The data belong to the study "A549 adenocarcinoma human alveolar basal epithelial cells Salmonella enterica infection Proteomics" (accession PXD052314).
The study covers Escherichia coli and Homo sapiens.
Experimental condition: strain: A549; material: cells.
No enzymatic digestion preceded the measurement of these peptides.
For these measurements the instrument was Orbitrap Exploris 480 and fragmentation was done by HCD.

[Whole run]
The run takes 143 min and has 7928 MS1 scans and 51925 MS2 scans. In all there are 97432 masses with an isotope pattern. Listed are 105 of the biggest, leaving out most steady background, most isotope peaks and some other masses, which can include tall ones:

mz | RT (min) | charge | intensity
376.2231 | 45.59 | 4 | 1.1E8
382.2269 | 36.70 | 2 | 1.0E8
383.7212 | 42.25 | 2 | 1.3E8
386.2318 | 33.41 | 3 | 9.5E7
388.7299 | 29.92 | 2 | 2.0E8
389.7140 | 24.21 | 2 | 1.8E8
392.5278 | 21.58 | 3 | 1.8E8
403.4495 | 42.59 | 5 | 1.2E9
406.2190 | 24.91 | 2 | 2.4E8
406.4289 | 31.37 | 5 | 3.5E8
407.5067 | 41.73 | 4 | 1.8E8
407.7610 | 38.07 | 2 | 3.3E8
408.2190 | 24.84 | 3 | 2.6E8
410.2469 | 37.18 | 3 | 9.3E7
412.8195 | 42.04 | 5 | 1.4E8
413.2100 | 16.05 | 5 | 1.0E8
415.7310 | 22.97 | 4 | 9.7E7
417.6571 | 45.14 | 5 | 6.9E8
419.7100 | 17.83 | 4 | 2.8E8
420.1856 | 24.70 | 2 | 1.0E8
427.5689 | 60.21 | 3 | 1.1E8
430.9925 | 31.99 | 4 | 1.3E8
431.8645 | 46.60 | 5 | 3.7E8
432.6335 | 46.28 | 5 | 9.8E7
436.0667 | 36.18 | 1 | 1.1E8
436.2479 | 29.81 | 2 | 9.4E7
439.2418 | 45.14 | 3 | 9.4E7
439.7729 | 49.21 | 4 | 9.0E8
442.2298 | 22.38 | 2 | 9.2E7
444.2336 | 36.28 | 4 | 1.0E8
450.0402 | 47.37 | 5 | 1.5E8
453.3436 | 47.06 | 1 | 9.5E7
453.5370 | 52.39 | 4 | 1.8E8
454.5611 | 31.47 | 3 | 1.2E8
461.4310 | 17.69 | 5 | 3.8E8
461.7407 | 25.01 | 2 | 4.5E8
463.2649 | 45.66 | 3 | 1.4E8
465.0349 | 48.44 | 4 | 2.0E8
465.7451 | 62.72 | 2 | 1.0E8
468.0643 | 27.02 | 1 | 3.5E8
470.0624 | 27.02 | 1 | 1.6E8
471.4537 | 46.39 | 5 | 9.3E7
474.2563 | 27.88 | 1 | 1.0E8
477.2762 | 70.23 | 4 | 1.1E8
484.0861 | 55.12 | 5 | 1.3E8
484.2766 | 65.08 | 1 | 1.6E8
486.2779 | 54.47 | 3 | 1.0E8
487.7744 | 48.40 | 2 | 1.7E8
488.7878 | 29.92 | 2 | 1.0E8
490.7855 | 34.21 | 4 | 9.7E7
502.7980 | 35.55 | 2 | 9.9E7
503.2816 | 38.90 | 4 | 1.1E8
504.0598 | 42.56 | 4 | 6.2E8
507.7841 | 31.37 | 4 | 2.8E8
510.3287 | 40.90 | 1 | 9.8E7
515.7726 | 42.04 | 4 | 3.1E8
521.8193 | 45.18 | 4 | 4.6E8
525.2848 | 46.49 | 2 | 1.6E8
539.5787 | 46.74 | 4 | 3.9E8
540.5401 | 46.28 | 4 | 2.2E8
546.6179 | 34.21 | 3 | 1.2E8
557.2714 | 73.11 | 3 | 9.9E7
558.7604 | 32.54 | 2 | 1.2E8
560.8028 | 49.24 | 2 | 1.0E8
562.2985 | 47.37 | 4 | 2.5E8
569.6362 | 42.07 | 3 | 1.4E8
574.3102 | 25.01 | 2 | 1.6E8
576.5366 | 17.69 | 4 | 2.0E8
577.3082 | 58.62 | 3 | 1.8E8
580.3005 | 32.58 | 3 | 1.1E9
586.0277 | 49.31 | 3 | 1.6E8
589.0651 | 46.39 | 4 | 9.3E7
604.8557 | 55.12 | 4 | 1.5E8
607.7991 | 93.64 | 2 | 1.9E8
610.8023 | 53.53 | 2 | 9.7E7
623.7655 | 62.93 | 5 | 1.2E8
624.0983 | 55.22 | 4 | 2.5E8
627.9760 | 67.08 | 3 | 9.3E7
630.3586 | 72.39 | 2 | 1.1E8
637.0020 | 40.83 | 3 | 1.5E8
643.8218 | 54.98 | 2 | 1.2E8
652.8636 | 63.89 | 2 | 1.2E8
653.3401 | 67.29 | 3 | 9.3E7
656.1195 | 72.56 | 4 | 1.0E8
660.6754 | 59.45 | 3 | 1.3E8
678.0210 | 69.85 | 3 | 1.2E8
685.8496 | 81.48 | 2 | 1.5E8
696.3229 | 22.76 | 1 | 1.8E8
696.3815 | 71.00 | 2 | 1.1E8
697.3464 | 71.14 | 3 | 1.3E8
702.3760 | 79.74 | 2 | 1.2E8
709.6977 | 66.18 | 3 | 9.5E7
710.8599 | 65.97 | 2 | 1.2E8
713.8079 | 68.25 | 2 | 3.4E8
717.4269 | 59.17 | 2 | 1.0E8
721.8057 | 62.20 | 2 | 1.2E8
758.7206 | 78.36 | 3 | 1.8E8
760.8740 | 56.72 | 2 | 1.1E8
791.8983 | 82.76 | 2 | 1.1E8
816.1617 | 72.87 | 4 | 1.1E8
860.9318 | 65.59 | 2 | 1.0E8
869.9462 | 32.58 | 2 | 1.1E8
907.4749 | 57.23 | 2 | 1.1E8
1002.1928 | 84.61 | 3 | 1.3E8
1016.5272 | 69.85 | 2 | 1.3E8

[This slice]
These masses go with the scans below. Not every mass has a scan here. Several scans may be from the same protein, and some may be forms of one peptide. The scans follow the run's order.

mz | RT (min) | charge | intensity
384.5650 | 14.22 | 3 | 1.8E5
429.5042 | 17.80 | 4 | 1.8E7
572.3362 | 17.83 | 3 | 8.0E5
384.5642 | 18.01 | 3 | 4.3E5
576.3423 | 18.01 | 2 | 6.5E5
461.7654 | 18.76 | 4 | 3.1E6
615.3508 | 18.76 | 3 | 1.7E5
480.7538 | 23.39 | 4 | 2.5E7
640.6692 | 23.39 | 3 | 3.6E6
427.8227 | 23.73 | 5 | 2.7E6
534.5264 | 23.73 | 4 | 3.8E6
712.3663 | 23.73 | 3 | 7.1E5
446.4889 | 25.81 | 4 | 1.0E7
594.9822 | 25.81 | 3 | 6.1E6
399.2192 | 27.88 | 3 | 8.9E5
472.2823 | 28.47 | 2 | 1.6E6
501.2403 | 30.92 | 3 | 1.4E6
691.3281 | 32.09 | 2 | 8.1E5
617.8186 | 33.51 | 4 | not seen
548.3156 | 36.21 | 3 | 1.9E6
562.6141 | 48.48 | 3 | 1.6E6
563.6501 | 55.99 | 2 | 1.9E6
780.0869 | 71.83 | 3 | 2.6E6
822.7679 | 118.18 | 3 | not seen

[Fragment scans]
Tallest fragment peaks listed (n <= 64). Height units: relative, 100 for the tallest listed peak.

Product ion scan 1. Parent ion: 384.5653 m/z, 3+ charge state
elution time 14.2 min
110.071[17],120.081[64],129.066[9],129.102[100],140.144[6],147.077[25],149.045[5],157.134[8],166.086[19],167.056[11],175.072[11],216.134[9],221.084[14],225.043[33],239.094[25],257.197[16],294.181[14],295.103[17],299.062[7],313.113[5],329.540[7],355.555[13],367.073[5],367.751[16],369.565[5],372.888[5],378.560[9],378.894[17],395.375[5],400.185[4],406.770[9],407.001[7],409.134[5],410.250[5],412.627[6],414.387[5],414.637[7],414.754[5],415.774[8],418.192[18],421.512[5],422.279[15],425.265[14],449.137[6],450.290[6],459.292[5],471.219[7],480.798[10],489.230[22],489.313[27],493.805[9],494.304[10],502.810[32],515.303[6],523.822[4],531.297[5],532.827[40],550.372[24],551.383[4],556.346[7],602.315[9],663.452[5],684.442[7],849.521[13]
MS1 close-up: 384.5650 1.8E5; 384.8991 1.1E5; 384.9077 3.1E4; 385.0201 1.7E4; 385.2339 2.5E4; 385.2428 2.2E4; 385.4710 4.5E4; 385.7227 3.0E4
Top hit: SSKDAIKKKF [almost certain]
From: Destrin (DSTN, P60981) (or a close relative)
Marked peaks: 120.081 immonium F; 147.077 a2; 166.086 y1; 175.072 b2; 216.134 int SK; 257.197 int KK; 294.181 y2; 355.555 y9+++; 367.751 y6++; 378.560 parent-H2O+++; 378.894 parent-NH3+++; 400.185 b4-H2O; 418.192 b4; 422.279 y3; 425.265 y7++; 471.219 b5-H2O; 480.798 y8-NH3++; 489.230 b5; 489.313 y8++; 493.805 b9++; 494.304 b9++ 13C; 523.822 y9-H2O++; 532.827 y9++; 550.372 y4; 602.315 b6; 663.452 y5; 849.521 y7

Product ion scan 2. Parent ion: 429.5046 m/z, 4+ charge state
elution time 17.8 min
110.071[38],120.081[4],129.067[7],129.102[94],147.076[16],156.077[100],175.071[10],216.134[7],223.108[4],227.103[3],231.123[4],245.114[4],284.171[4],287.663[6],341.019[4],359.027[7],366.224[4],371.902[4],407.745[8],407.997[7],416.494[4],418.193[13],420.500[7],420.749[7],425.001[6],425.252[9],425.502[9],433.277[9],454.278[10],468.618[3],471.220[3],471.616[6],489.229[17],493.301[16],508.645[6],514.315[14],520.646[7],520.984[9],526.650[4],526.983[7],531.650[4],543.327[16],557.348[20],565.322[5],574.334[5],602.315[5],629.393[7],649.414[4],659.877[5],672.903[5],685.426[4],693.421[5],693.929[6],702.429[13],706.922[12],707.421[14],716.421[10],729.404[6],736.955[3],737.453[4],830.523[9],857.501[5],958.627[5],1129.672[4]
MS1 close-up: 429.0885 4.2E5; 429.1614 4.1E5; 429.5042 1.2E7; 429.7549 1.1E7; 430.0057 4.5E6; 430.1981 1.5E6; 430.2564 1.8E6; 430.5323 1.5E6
Relative to scan 1, this peptide measures about 563.32 Da heavier. The peaks in common include scan 1's b2, b4, b5 and b6. Moved by the same mass, divided by the ion's charge: scan 1's y1 to 729.404 (y6 here), y2 to 857.501 (y7 here), y6++ to 649.414 (y11++ here), y7++ to 706.922 (y12++ here), y9+++ to 543.327 (y14+++ here).
Top hit: SSKDAIKKKFQGIKH [almost certain]
From: Destrin (DSTN, P60981)
Marked peaks: 110.071 immonium H; 120.081 immonium F; 147.076 a2; 156.077 y1; 175.071 b2; 216.134 int SK; 284.171 y2; 371.902 y9+++; 407.745 y14++++; 407.997 y14++++ 13C; 418.193 b4; 420.749 b8-H2O++; 425.001 parent-H2O++++; 425.252 parent-NH3++++; 425.502 parent-NH3++++ 13C; 433.277 y11+++; 454.278 y4; 471.220 b5-H2O; 471.616 y12+++; 489.229 b5; 493.301 y8++; 514.315 y13+++; 520.646 b14+++; 520.984 b14+++ 13C; 543.327 y14+++; 557.348 y9++; 602.315 b6; 649.414 y11++; 659.877 b12++; 706.922 y12++; 707.421 b13-H2O++; 716.421 b13++; 729.404 y6; 857.501 y7

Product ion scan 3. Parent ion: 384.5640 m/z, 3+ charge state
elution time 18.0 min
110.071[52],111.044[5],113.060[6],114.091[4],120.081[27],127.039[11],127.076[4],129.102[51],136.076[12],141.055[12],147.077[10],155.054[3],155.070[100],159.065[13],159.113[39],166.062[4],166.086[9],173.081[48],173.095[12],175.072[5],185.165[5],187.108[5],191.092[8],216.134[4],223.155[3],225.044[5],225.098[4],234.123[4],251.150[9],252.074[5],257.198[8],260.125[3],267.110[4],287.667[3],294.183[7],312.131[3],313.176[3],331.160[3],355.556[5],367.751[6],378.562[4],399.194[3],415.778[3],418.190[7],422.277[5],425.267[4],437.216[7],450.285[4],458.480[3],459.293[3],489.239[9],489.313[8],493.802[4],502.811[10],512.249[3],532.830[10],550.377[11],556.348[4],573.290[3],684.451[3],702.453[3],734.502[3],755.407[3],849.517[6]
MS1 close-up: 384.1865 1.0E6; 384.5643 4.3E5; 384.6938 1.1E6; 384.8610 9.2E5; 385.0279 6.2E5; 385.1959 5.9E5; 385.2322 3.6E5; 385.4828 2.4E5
The same precursor as scan 1, but 4 min later. The peaks in common include scan 1's y3, y4, y6++, y7, y7++, y8++, y9++ and y9+++.
Top hit: SSKDAIKKKF [almost certain]
From: Destrin (DSTN, P60981) (or a close relative)
Marked peaks: 120.081 immonium F; 147.077 a2; 166.086 y1; 175.072 b2; 294.183 y2; 331.160 int SKD; 355.556 y9+++; 367.751 y6++; 378.562 parent-H2O+++; 418.190 b4; 422.277 y3; 425.267 y7++; 489.239 b5; 489.313 y8++; 493.802 b9++; 532.830 y9++; 550.377 y4; 734.502 y6; 849.517 y7

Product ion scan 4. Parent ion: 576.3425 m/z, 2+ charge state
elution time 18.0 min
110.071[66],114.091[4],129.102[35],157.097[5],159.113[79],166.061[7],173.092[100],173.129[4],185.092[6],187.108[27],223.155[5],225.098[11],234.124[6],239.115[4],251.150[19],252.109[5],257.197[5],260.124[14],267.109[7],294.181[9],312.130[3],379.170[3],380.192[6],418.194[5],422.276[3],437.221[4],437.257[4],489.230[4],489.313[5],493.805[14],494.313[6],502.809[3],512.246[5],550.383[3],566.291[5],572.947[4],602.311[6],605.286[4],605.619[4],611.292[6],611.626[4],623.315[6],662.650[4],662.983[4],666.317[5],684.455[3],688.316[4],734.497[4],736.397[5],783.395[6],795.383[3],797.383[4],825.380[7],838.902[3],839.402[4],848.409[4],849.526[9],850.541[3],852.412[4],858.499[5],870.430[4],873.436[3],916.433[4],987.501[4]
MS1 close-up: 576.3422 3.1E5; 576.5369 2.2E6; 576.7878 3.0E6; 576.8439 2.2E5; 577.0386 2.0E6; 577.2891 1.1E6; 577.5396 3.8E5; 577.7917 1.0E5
Same neutral mass as scan 3, at another charge and at about the same time. Shared peaks include scan 3's b4, b5, b9++, y2, y3, y6, y7 and y8++.
Top hit: SSKDAIKKKF [highly likely]
From: Destrin (DSTN, P60981) (or a close relative)
Marked peaks: 294.181 y2; 418.194 b4; 422.276 y3; 489.230 b5; 489.313 y8++; 493.805 b9++; 602.311 b6; 734.497 y6; 849.526 y7; 858.499 b8

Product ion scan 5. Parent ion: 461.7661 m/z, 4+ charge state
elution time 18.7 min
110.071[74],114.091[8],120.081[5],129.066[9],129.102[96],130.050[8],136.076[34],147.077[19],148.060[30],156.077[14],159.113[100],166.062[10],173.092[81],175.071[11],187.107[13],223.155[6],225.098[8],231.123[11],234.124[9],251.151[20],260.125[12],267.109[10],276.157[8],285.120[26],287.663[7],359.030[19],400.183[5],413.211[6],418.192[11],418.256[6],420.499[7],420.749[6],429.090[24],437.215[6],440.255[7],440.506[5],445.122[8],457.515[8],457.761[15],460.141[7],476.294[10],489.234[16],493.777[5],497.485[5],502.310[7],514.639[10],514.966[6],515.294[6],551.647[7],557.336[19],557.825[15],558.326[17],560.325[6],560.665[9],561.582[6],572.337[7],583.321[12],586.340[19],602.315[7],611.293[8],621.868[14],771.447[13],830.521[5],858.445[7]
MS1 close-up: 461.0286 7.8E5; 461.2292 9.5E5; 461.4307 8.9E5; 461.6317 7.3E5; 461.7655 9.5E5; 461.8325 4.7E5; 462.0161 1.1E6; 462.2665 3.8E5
Against scan 2, this peptide measures about 129.05 Da heavier. The peaks in common include that scan's b2, b4, b5 and b6. Moved by the same mass, divided by the ion's charge: scan 2's y1 to 285.120 (y2 here), y2 to 413.211 (y3 here), y4 to 583.321 (y5 here), y6 to 858.445 (y7 here), y8++ to 557.825 (y9++ here).
Top hit: SSKDAIKKKFQGIKHE [almost certain]
From: Destrin (DSTN, P60981)
Marked peaks: 110.071 immonium H; 120.081 immonium F; 130.050 y1-H2O; 147.077 a2; 148.060 y1; 175.071 b2; 267.109 y2-H2O; 285.120 y2; 400.183 b4-H2O; 413.211 y3; 418.192 b4; 420.749 b8-H2O++; 440.255 b12+++; 457.515 parent-NH3++++; 457.761 parent-NH3++++ 13C; 476.294 y12+++; 489.234 b5; 493.777 y8++; 514.639 y13+++; 557.336 y14+++; 557.825 y9++; 558.326 b10-H2O++; 583.321 y5; 586.340 y15+++; 602.315 b6; 621.868 y10++; 771.447 y13++; 858.445 y7

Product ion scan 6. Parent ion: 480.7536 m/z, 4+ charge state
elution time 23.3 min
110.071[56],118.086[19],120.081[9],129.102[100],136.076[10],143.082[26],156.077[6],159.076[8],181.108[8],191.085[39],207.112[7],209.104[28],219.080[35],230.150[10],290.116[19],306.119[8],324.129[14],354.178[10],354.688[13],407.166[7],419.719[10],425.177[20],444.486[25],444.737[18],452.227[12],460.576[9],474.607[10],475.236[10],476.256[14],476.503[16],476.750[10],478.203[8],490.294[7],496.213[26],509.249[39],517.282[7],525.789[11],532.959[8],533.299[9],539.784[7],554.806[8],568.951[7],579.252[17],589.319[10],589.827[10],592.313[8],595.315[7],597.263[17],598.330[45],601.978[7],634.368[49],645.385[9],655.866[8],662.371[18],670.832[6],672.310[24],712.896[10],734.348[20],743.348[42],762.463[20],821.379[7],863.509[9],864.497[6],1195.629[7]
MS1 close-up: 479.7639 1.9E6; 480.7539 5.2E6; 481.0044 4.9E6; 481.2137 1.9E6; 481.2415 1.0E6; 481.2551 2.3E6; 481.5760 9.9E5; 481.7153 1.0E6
Top hit: HADTATKSGSTTKNRFVV [almost certain]
From: Eukaryotic translation initiation factor 4E (EIF4E, P06730)
Marked peaks: 110.071 immonium H; 118.086 y1; 120.081 immonium F; 181.108 a2; 209.104 b2; 230.150 int TK; 306.119 b3-H2O; 324.129 b3; 354.178 b7-H2O++; 407.166 b4-H2O; 425.177 b4; 476.256 parent-H2O++++; 476.503 parent-NH3++++; 476.750 parent-NH3++++ 13C; 478.203 b5-H2O; 496.213 b5; 532.959 y15+++; 554.806 y10++; 579.252 b6-H2O; 589.319 y11-H2O++; 597.263 b6; 598.330 y11++; 634.368 y5; 662.371 y12++; 712.896 y13++; 762.463 y6; 863.509 y7; 1195.629 y11

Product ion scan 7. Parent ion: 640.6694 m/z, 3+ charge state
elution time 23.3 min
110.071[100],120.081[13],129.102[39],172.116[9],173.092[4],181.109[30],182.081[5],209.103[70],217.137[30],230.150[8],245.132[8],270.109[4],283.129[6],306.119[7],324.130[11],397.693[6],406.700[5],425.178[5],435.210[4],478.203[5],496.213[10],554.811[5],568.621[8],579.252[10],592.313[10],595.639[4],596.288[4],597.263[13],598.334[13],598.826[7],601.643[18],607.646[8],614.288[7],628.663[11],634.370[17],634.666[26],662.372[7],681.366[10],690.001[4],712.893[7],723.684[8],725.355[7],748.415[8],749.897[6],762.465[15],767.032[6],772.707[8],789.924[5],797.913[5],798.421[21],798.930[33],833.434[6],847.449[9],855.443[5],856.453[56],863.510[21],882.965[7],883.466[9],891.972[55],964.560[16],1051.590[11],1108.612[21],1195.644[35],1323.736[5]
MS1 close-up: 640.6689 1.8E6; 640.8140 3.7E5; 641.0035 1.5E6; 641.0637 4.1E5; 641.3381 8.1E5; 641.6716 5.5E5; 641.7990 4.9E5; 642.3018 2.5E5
The same neutral mass as scan 6, at another charge and at about the same time. Recurring here: scan 6's b6, y5, y6, y7, y10++, y11, y12++ and y13++.
Top hit: HADTATKSGSTTKNRFVV [almost certain]
From: Eukaryotic translation initiation factor 4E (EIF4E, P06730)
Marked peaks: 110.071 immonium H; 120.081 immonium F; 173.092 int TA; 181.109 a2; 209.103 b2; 230.150 int TK; 306.119 b3-H2O; 324.130 b3; 397.693 b8-H2O++; 406.700 b8++; 425.178 b4; 435.210 b9++; 478.203 b5-H2O; 496.213 b5; 554.811 y10++; 579.252 b6-H2O; 597.263 b6; 634.370 y5; 634.666 parent-H2O+++; 662.372 y12++; 712.893 y13++; 725.355 b7; 748.415 y14++; 762.465 y6; 847.449 y16-H2O++; 856.453 y16++; 863.510 y7; 882.965 y17-H2O++; 883.466 y17-NH3++; 891.972 y17++; 964.560 y8; 1051.590 y9; 1108.612 y10; 1195.644 y11; 1323.736 y12

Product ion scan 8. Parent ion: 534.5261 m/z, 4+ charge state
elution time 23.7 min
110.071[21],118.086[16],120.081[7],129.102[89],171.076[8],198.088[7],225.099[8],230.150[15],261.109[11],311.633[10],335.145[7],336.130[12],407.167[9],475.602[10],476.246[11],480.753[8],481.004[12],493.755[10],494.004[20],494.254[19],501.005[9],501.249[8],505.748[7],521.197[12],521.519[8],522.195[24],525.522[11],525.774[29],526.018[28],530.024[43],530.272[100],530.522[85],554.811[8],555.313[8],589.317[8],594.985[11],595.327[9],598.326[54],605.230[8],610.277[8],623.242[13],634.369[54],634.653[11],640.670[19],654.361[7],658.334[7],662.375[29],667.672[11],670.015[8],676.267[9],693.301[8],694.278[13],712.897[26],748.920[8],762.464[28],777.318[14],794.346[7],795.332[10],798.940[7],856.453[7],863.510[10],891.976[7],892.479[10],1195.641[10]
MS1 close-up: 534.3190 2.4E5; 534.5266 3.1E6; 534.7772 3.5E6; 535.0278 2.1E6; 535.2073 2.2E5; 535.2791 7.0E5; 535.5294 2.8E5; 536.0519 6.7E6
Compared with scan 7, the neutral mass is about 215.09 Da heavier. Shared peaks include scan 7's y6, y7, y10++, y11, y12++, y13++, y16++ and y17++.
Top hit: QSHADTATKSGSTTKNRFVV [almost certain]
From: Eukaryotic translation initiation factor 4E (EIF4E, P06730)
Marked peaks: 110.071 immonium H; 118.086 y1; 120.081 immonium F; 198.088 b2-H2O; 225.099 int SH; 230.150 int TK; 261.109 b5-H2O++; 311.633 b6-H2O++; 335.145 b3-H2O; 336.130 b3-NH3; 407.167 b4-NH3; 475.602 y13+++; 480.753 y18++++; 481.004 y18++++ 13C; 501.249 b15+++; 522.195 b5-NH3; 530.024 parent-H2O++++; 530.272 parent-NH3++++; 530.522 parent-NH3++++ 13C; 554.811 y10++; 555.313 y10++ 13C; 589.317 y11-H2O++; 594.985 y17+++; 598.326 y11++; 623.242 b6-NH3; 634.369 y5; 640.670 y18+++; 662.375 y12++; 693.301 b7-H2O; 694.278 b7-NH3; 712.897 y13++; 762.464 y6; 794.346 b8-H2O; 795.332 b8-NH3; 798.940 y15++; 856.453 y16++; 863.510 y7; 891.976 y17++; 892.479 y17++ 13C; 1195.641 y11

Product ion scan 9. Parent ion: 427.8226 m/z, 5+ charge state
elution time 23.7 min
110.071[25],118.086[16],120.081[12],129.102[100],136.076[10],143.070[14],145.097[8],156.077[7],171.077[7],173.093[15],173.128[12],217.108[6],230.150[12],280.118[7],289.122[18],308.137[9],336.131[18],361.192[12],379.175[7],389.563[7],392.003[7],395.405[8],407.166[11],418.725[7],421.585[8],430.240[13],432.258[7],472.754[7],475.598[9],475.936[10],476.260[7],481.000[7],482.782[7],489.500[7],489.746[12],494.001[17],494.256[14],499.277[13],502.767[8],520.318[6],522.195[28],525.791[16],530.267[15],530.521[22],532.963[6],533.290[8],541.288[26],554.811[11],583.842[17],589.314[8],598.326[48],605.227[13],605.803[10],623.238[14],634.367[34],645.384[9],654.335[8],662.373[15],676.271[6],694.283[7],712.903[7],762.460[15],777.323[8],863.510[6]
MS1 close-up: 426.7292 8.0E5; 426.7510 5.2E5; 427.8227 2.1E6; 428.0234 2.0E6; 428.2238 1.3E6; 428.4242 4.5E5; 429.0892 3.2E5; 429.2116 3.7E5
The same neutral mass as scan 8, in a different charge state and at about the same time. Shared peaks include scan 8's y5, y6, y7, y10++, y11++, y12++, y13++ and y13+++.
Top hit: QSHADTATKSGSTTKNRFVV [almost certain]
From: Eukaryotic translation initiation factor 4E (EIF4E, P06730)
Marked peaks: 110.071 immonium H; 118.086 y1; 120.081 immonium F; 336.131 b3-NH3; 407.166 b4-NH3; 432.258 y7++; 475.598 y13+++; 475.936 y13+++ 13C; 482.782 y8++; 499.277 y14+++; 522.195 b5-NH3; 532.963 y15+++; 554.811 y10++; 589.314 y11-H2O++; 598.326 y11++; 623.238 b6-NH3; 634.367 y5; 662.373 y12++; 694.283 b7-NH3; 712.903 y13++; 762.460 y6; 863.510 y7

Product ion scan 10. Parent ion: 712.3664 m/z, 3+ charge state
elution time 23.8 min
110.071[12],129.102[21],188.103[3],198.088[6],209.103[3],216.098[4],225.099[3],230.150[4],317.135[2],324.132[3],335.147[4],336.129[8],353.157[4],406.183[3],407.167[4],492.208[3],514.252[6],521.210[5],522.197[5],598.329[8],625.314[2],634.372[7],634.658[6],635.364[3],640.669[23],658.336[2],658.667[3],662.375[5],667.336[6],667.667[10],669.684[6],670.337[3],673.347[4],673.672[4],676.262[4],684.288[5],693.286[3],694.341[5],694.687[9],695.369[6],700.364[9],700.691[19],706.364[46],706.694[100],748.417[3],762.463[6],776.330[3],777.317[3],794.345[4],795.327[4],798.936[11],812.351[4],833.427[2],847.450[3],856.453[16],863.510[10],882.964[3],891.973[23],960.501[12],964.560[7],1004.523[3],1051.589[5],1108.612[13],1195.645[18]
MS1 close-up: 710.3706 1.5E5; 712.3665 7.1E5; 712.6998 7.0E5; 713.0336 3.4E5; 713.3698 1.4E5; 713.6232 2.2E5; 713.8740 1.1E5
The same neutral mass as scan 9, at another charge and at about the same time. Shared peaks include that scan's y5, y6, y7, y11++ and y12++.
Top hit: QSHADTATKSGSTTKNRFVV [almost certain]
From: Eukaryotic translation initiation factor 4E (EIF4E, P06730)
Marked peaks: 110.071 immonium H; 188.103 a2; 198.088 b2-H2O; 209.103 int HA; 216.098 b2; 225.099 int SH; 230.150 int TK; 324.132 int HAD; 335.147 b3-H2O; 336.129 b3-NH3; 353.157 b3; 406.183 b4-H2O; 407.167 b4-NH3; 521.210 b5-H2O; 522.197 b5-NH3; 598.329 y11++; 634.372 y5; 640.669 y18+++; 662.375 y12++; 669.684 y19+++; 706.364 parent-H2O+++; 706.694 parent-NH3+++; 748.417 y14++; 762.463 y6; 794.345 b8-H2O; 795.327 b8-NH3; 798.936 y15++; 812.351 b8; 847.450 y16-H2O++; 856.453 y16++; 863.510 y7; 882.964 y17-H2O++; 891.973 y17++; 960.501 y18++; 964.560 y8; 1051.589 y9; 1108.612 y10; 1195.645 y11

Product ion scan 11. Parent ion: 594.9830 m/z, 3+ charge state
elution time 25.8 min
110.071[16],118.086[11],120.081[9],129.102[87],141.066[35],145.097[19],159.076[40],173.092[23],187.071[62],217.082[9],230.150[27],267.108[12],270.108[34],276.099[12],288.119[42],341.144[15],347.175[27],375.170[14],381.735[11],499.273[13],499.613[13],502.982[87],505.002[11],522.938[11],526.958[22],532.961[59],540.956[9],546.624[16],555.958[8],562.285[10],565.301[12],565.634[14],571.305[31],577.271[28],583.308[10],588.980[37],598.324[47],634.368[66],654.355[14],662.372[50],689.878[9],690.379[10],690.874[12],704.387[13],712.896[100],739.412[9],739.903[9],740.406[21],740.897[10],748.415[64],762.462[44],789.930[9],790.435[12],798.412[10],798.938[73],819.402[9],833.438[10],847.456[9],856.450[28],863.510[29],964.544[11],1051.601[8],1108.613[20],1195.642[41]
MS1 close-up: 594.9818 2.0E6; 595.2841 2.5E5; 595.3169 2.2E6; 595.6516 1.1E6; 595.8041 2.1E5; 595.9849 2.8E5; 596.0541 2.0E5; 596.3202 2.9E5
Against scan 6, this peptide measures about 137.06 Da lighter. Shared peaks include that scan's y5, y6, y7, y11, y11++, y12++, y13++ and y15+++. Moved by the same mass: that scan's b3 to 187.071 (b2 here), b4 to 288.119 (b3 here).
Top hit: ADTATKSGSTTKNRFVV [almost certain]
From: Eukaryotic translation initiation factor 4E (EIF4E, P06730)
Marked peaks: 118.086 y1; 120.081 immonium F; 145.097 int TA-CO; 159.076 a2; 173.092 int TA; 187.071 b2; 217.082 int DT; 230.150 int TK; 270.108 b3-H2O; 288.119 b3; 341.144 b4-H2O; 381.735 y6++; 532.961 y15+++; 571.305 y16+++; 588.980 parent-H2O+++; 598.324 y11++; 634.368 y5; 662.372 y12++; 704.387 y13-NH3++; 712.896 y13++; 739.412 y14-H2O++; 739.903 y14-NH3++; 748.415 y14++; 762.462 y6; 789.930 y15-H2O++; 790.435 y15-H2O++ 13C; 798.938 y15++; 833.438 b16++; 856.450 y16++; 863.510 y7; 1108.613 y10; 1195.642 y11

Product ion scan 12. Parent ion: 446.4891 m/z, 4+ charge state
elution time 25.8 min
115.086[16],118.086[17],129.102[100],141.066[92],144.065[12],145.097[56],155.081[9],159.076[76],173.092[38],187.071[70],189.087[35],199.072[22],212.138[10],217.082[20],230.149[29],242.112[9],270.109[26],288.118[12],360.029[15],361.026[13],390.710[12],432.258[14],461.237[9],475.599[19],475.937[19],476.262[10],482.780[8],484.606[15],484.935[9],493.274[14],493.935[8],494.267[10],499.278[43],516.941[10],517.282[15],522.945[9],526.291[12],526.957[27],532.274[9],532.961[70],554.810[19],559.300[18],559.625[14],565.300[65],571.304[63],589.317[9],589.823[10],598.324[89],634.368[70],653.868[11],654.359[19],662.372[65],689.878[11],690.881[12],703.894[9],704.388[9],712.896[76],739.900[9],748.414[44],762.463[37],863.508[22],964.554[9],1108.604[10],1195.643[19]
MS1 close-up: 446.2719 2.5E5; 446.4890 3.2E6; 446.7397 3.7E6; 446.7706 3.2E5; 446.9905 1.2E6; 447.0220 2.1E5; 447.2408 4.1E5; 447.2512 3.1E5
The same neutral mass as scan 11, at another charge and at about the same time. Recurring here: that scan's y10, y11, y11++, y12++, y13++, y14++, y15+++ and y16+++.
Top hit: ADTATKSGSTTKNRFVV [almost certain]
From: Eukaryotic translation initiation factor 4E (EIF4E, P06730)
Marked peaks: 118.086 y1; 145.097 int TA-CO; 155.081 int TA-H2O; 159.076 a2; 173.092 int TA; 187.071 b2; 189.087 int ST; 199.072 int DT-H2O; 212.138 int TK-H2O; 217.082 int DT; 230.149 int TK; 270.109 b3-H2O; 288.118 b3; 432.258 y7++; 475.599 y13+++; 475.937 y13+++ 13C; 482.780 y8++; 499.278 y14+++; 532.961 y15+++; 554.810 y10++; 571.304 y16+++; 589.317 y11-H2O++; 589.823 y11-H2O++ 13C; 598.324 y11++; 634.368 y5; 662.372 y12++; 703.894 y13-H2O++; 704.388 y13-NH3++; 712.896 y13++; 739.900 y14-NH3++; 748.414 y14++; 762.463 y6; 863.508 y7; 964.554 y8; 1108.604 y10; 1195.643 y11

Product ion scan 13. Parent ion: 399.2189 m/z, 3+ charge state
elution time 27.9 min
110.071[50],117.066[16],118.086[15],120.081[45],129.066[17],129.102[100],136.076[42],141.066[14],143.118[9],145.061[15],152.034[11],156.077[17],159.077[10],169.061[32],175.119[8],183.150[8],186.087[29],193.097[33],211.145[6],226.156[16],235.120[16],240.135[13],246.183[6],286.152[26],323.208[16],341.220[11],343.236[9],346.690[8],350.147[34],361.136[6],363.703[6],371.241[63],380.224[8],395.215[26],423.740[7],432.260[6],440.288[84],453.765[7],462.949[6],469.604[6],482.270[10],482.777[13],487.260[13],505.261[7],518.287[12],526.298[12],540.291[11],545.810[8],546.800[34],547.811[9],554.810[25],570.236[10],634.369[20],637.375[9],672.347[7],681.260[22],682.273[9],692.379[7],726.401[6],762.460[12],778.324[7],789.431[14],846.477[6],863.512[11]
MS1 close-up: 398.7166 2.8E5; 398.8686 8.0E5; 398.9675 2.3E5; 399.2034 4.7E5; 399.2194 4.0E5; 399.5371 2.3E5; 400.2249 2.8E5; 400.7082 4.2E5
Compared with scan 11, this peptide measures about 587.29 Da lighter. Shared peaks include that scan's y1, y5, y6 and y7.
Top hit: SGSTTKNRFVV [almost certain]
From: Eukaryotic translation initiation factor 4E (EIF4E, P06730)
Marked peaks: 117.066 a2; 118.086 y1; 120.081 immonium F; 145.061 b2; 432.260 y7++; 526.298 y9++; 545.810 y10-H2O++; 554.810 y10++; 634.369 y5; 762.460 y6; 846.477 y7-NH3; 863.512 y7
Likely co-fragmented peptide: GQGYPHDPPKV/3 at m/z 398.87, with 186.087 b2; 246.183 y2; 343.236 y3; 440.288 y4; 692.379 y6; 789.431 y7

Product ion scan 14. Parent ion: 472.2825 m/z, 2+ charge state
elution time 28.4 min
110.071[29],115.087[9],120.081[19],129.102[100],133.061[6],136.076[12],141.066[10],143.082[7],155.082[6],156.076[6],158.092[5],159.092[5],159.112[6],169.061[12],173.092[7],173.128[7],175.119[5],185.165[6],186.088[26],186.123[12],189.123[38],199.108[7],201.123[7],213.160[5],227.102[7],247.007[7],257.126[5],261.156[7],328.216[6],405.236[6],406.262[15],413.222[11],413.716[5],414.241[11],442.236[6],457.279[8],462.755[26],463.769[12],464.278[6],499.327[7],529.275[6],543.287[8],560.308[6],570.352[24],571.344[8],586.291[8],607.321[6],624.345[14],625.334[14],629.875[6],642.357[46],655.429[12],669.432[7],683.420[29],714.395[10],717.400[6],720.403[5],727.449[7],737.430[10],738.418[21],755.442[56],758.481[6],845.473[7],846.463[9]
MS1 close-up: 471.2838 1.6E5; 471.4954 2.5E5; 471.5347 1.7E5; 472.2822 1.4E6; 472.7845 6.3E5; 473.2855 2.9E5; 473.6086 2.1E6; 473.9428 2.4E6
Top hit: ANAGKTVIVA [almost certain]
From: Thymidine kinase, cytosolic (TK1, P04183)
Marked peaks: 158.092 a2; 169.061 b2-NH3; 186.088 b2; 189.123 y2; 257.126 b3; 442.236 b5; 463.769 parent-NH3++; 543.287 b6; 624.345 b7-H2O; 625.334 b7-NH3; 642.357 b7; 669.432 y7-H2O; 727.449 a8; 737.430 b8-H2O; 738.418 b8-NH3; 755.442 b8; 758.481 y8

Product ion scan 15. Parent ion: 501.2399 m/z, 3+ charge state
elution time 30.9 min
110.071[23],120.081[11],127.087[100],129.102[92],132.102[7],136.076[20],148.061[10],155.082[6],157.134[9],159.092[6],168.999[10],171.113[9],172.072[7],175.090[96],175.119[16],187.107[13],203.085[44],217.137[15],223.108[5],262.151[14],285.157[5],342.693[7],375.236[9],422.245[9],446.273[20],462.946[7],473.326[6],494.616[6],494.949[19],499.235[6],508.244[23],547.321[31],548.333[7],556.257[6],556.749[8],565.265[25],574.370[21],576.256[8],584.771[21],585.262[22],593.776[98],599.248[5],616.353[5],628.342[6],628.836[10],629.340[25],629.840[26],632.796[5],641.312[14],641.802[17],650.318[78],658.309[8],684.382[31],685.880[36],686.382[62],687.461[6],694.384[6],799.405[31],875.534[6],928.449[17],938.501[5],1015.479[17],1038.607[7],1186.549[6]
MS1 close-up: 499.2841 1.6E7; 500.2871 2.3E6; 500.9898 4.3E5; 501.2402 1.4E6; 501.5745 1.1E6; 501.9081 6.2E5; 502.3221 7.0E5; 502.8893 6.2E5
Top hit: AMLGNSEDHTALSR [almost certain]
From: Sorting nexin-2 (SNX2, O60749)
Marked peaks: 110.071 immonium H; 171.113 int LG; 172.072 int GN; 175.090 a2; 175.119 y1; 203.085 b2; 262.151 y2; 285.157 int LGN; 342.693 y6++; 375.236 y3; 446.273 y4; 499.235 y9-H2O++; 508.244 y9++; 547.321 y5; 556.257 b6-H2O; 556.749 y10-NH3++; 565.265 y10++; 584.771 y11-H2O++; 585.262 y11-NH3++; 593.776 y11++; 641.312 y12-H2O++; 641.802 y12-NH3++; 650.318 y12++; 684.382 y6; 799.405 y7; 928.449 y8; 1015.479 y9; 1186.549 y11

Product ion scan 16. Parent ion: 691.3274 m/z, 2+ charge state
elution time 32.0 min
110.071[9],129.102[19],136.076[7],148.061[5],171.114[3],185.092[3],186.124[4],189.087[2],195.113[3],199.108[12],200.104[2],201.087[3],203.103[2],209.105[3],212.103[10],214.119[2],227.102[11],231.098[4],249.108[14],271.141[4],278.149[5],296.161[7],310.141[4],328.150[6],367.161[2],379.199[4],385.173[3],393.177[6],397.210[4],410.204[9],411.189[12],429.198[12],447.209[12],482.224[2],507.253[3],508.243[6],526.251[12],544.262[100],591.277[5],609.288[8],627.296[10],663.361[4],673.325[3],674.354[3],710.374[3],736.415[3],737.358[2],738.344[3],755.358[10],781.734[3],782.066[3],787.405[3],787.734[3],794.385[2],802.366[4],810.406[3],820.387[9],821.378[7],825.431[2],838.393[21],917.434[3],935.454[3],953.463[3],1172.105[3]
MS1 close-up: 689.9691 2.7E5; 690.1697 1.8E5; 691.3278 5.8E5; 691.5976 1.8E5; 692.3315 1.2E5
Top hit: PETTPTPNPPTTE [almost certain]
From: Eukaryotic translation initiation factor 4E (EIF4E, P06730)
Marked peaks: 148.061 y1; 185.092 int TT-H2O; 195.113 int PP; 199.108 a2; 203.103 int TT; 212.103 int PN; 227.102 b2; 231.098 y2-H2O; 249.108 y2; 278.149 int PTP-H2O; 296.161 int PTP; 310.141 b3-H2O; 328.150 b3; 397.210 int TPTP; 410.204 int PTPN; 411.189 b4-H2O; 429.198 b4; 447.209 y4; 507.253 int PTPNP; 508.243 b5-H2O; 526.251 b5; 544.262 y5; 609.288 b6-H2O; 627.296 b6; 755.358 y7; 810.406 a8; 820.387 b8-H2O; 838.393 b8; 917.434 b9-H2O; 935.454 b9; 953.463 y9

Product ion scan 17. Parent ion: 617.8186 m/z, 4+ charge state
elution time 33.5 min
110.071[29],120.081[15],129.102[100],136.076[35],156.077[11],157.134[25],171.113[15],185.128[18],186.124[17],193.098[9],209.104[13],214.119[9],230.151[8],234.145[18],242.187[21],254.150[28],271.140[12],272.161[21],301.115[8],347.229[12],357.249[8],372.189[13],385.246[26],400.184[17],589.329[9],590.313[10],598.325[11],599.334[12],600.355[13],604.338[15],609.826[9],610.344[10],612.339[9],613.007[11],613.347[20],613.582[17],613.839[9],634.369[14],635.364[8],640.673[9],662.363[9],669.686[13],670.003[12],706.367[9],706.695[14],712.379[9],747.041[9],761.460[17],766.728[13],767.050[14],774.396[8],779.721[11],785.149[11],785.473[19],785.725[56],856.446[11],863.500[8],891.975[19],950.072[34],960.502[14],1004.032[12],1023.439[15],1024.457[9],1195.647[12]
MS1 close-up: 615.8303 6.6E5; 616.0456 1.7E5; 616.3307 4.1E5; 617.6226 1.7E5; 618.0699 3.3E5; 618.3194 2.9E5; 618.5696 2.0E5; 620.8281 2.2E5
Relative to scan 10, the neutral mass is about 333.17 Da heavier. Shared peaks include scan 10's y11, y11++, y12++, y16++, y17++, y18++, y18+++ and y19+++.
Top hit: IGYQSHADTATKSGSTTKNRFVV [almost certain]
From: Eukaryotic translation initiation factor 4E (EIF4E, P06730)
Marked peaks: 110.071 immonium H; 120.081 immonium F; 136.076 immonium Y; 171.113 b2; 589.329 y11-H2O++; 598.325 y11++; 634.369 y5; 640.673 y18+++; 662.363 y12++; 669.686 y19+++; 712.379 y20+++; 766.728 y21+++; 785.725 y22+++; 856.446 y16++; 863.500 y7; 891.975 y17++; 960.502 y18++; 1004.032 y19++; 1195.647 y11

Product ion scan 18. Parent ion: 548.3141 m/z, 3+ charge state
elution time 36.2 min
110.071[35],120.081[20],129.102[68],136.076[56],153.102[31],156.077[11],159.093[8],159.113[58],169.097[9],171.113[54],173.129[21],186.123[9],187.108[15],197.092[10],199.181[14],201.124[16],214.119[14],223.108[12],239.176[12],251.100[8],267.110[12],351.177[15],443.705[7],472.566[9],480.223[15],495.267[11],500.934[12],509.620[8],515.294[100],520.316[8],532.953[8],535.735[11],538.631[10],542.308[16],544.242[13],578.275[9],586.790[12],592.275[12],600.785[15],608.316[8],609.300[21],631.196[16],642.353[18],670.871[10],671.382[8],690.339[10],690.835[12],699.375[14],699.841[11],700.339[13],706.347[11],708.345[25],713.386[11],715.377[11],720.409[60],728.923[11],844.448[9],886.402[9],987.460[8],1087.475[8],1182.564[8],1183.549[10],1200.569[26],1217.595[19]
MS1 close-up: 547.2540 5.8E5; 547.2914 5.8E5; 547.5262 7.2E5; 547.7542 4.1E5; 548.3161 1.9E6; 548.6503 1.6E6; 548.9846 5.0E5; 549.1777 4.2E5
Top hit: no reliable match

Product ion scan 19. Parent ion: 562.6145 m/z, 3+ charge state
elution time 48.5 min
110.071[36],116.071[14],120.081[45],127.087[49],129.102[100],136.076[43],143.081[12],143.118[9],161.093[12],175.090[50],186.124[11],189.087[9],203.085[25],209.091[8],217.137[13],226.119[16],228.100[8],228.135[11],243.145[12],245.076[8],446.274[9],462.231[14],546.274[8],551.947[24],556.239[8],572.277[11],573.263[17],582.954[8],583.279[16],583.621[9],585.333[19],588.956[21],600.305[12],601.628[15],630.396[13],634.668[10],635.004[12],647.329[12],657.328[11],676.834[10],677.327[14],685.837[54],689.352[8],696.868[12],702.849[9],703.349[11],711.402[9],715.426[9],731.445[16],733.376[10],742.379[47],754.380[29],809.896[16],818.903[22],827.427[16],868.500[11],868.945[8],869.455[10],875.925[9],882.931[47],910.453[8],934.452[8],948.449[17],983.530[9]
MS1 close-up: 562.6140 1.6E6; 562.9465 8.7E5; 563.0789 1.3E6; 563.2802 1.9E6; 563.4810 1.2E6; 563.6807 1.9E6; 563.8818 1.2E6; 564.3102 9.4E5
Compared with scan 15, the neutral mass is about 184.12 Da heavier. Shared peaks include that scan's b2. Moved by the same mass: scan 15's y2 to 446.274 (y4 here), y4 to 630.396 (y6 here), y5 to 731.445 (y7 here), y6 to 868.500 (y8 here), y7 to 983.530 (y9 here).
Top hit: AMLGNSEDHTALSRAL [almost certain]
From: Sorting nexin-2 (SNX2, O60749)
Marked peaks: 110.071 immonium H; 175.090 a2; 203.085 b2; 446.274 y4; 600.305 y11++; 630.396 y6; 657.328 y12++; 676.834 y13-H2O++; 677.327 y13-NH3++; 685.837 y13++; 731.445 y7; 733.376 y14-H2O++; 742.379 y14++; 868.500 y8; 983.530 y9

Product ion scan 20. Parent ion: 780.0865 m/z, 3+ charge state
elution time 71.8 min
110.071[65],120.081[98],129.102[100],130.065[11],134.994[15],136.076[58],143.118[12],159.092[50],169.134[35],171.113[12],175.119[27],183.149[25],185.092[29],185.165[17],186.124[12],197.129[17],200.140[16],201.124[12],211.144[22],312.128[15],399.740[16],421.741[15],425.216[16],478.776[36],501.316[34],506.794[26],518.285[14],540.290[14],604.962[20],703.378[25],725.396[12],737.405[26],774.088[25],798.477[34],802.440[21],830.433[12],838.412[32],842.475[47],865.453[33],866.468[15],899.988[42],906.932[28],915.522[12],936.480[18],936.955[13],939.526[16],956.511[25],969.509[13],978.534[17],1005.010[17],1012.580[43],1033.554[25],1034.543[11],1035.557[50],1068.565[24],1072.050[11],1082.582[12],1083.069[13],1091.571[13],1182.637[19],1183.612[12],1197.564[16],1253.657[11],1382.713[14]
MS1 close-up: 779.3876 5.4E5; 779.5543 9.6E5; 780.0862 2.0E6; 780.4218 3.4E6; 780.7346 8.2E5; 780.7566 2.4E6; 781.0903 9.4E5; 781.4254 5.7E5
Top hit: (ac)-AAAGARPVELGFAESAPAWRLR [highly likely]
From: Programmed cell death protein 2 (PDCD2, Q16342)
Marked peaks: 120.081 immonium F; 143.118 int LG-CO; 159.092 immonium W; 169.134 int PV-CO; 171.113 int LG; 175.119 y1; 185.092 b2; 197.129 int PV; 399.740 y6++; 478.776 y8++; 518.285 b11++; 540.290 b6; 737.405 y13++; 774.088 parent-H2O+++; 798.477 y6; 865.453 b9; 899.988 y16++; 939.526 y8-NH3; 969.509 y17-NH3++; 978.534 b10; 1033.554 y19-NH3++; 1035.557 b11; 1068.565 y9-NH3; 1082.582 b21++; 1182.637 b12; 1253.657 b13; 1382.713 b14

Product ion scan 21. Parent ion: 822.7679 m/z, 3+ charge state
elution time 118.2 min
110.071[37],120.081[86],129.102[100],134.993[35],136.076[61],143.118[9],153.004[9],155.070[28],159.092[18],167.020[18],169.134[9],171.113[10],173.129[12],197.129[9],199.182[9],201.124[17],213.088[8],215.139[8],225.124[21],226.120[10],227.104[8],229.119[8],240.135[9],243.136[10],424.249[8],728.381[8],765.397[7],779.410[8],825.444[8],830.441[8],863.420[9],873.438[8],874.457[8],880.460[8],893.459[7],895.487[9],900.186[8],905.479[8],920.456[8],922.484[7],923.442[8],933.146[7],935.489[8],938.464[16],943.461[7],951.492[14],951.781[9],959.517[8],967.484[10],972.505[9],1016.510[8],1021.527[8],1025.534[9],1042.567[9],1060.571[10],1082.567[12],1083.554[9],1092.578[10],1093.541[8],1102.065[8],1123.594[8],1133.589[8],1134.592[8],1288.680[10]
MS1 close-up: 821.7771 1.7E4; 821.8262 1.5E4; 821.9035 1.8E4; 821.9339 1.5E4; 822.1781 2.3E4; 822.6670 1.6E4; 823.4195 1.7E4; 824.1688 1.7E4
Top hit: none found

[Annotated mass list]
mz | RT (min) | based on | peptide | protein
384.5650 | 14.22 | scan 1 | SSKDAIKKKF | DSTN (or a close relative)
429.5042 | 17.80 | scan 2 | SSKDAIKKKFQGIKH | DSTN
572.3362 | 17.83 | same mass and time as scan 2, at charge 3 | SSKDAIKKKFQGIKH | DSTN
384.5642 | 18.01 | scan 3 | SSKDAIKKKF | DSTN (or a close relative)
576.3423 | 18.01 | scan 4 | SSKDAIKKKF | DSTN (or a close relative)
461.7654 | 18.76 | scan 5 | SSKDAIKKKFQGIKHE | DSTN
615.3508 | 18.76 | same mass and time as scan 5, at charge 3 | SSKDAIKKKFQGIKHE | DSTN
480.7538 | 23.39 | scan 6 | HADTATKSGSTTKNRFVV | EIF4E
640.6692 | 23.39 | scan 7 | HADTATKSGSTTKNRFVV | EIF4E
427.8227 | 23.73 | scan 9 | QSHADTATKSGSTTKNRFVV | EIF4E
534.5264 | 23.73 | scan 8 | QSHADTATKSGSTTKNRFVV | EIF4E
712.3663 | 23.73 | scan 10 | QSHADTATKSGSTTKNRFVV | EIF4E
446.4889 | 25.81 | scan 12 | ADTATKSGSTTKNRFVV | EIF4E
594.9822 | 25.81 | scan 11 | ADTATKSGSTTKNRFVV | EIF4E
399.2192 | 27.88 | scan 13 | SGSTTKNRFVV | EIF4E
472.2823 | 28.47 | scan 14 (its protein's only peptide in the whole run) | ANAGKTVIVA | TK1 (rests on one peptide)
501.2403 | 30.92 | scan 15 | AMLGNSEDHTALSR | SNX2
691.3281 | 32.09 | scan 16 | PETTPTPNPPTTE | EIF4E
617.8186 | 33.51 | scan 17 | IGYQSHADTATKSGSTTKNRFVV | EIF4E
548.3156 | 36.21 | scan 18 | unknown | -
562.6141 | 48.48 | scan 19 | AMLGNSEDHTALSRAL | SNX2
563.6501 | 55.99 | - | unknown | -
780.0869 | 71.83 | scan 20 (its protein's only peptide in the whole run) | (ac)-AAAGARPVELGFAESAPAWRLR | PDCD2 (rests on one peptide)
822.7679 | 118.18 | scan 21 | unknown | -

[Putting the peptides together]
- Scans 1, 2, 3, 4 and 5: 3 peptides of Destrin (DSTN, P60981). These scans cover residues 119-134 of its 165 residues. 1 of the peptides could also come from a close relative.
- Scans 6, 7, 8, 9, 10, 11, 12, 13, 16 and 17: 6 peptides of Eukaryotic translation initiation factor 4E (EIF4E, P06730). These scans cover residues 6-18 and 195-217 of its 217 residues.
- Scans 15 and 19: 2 peptides of Sorting nexin-2 (SNX2, O60749). These scans cover residues 349-364 of its 519 residues.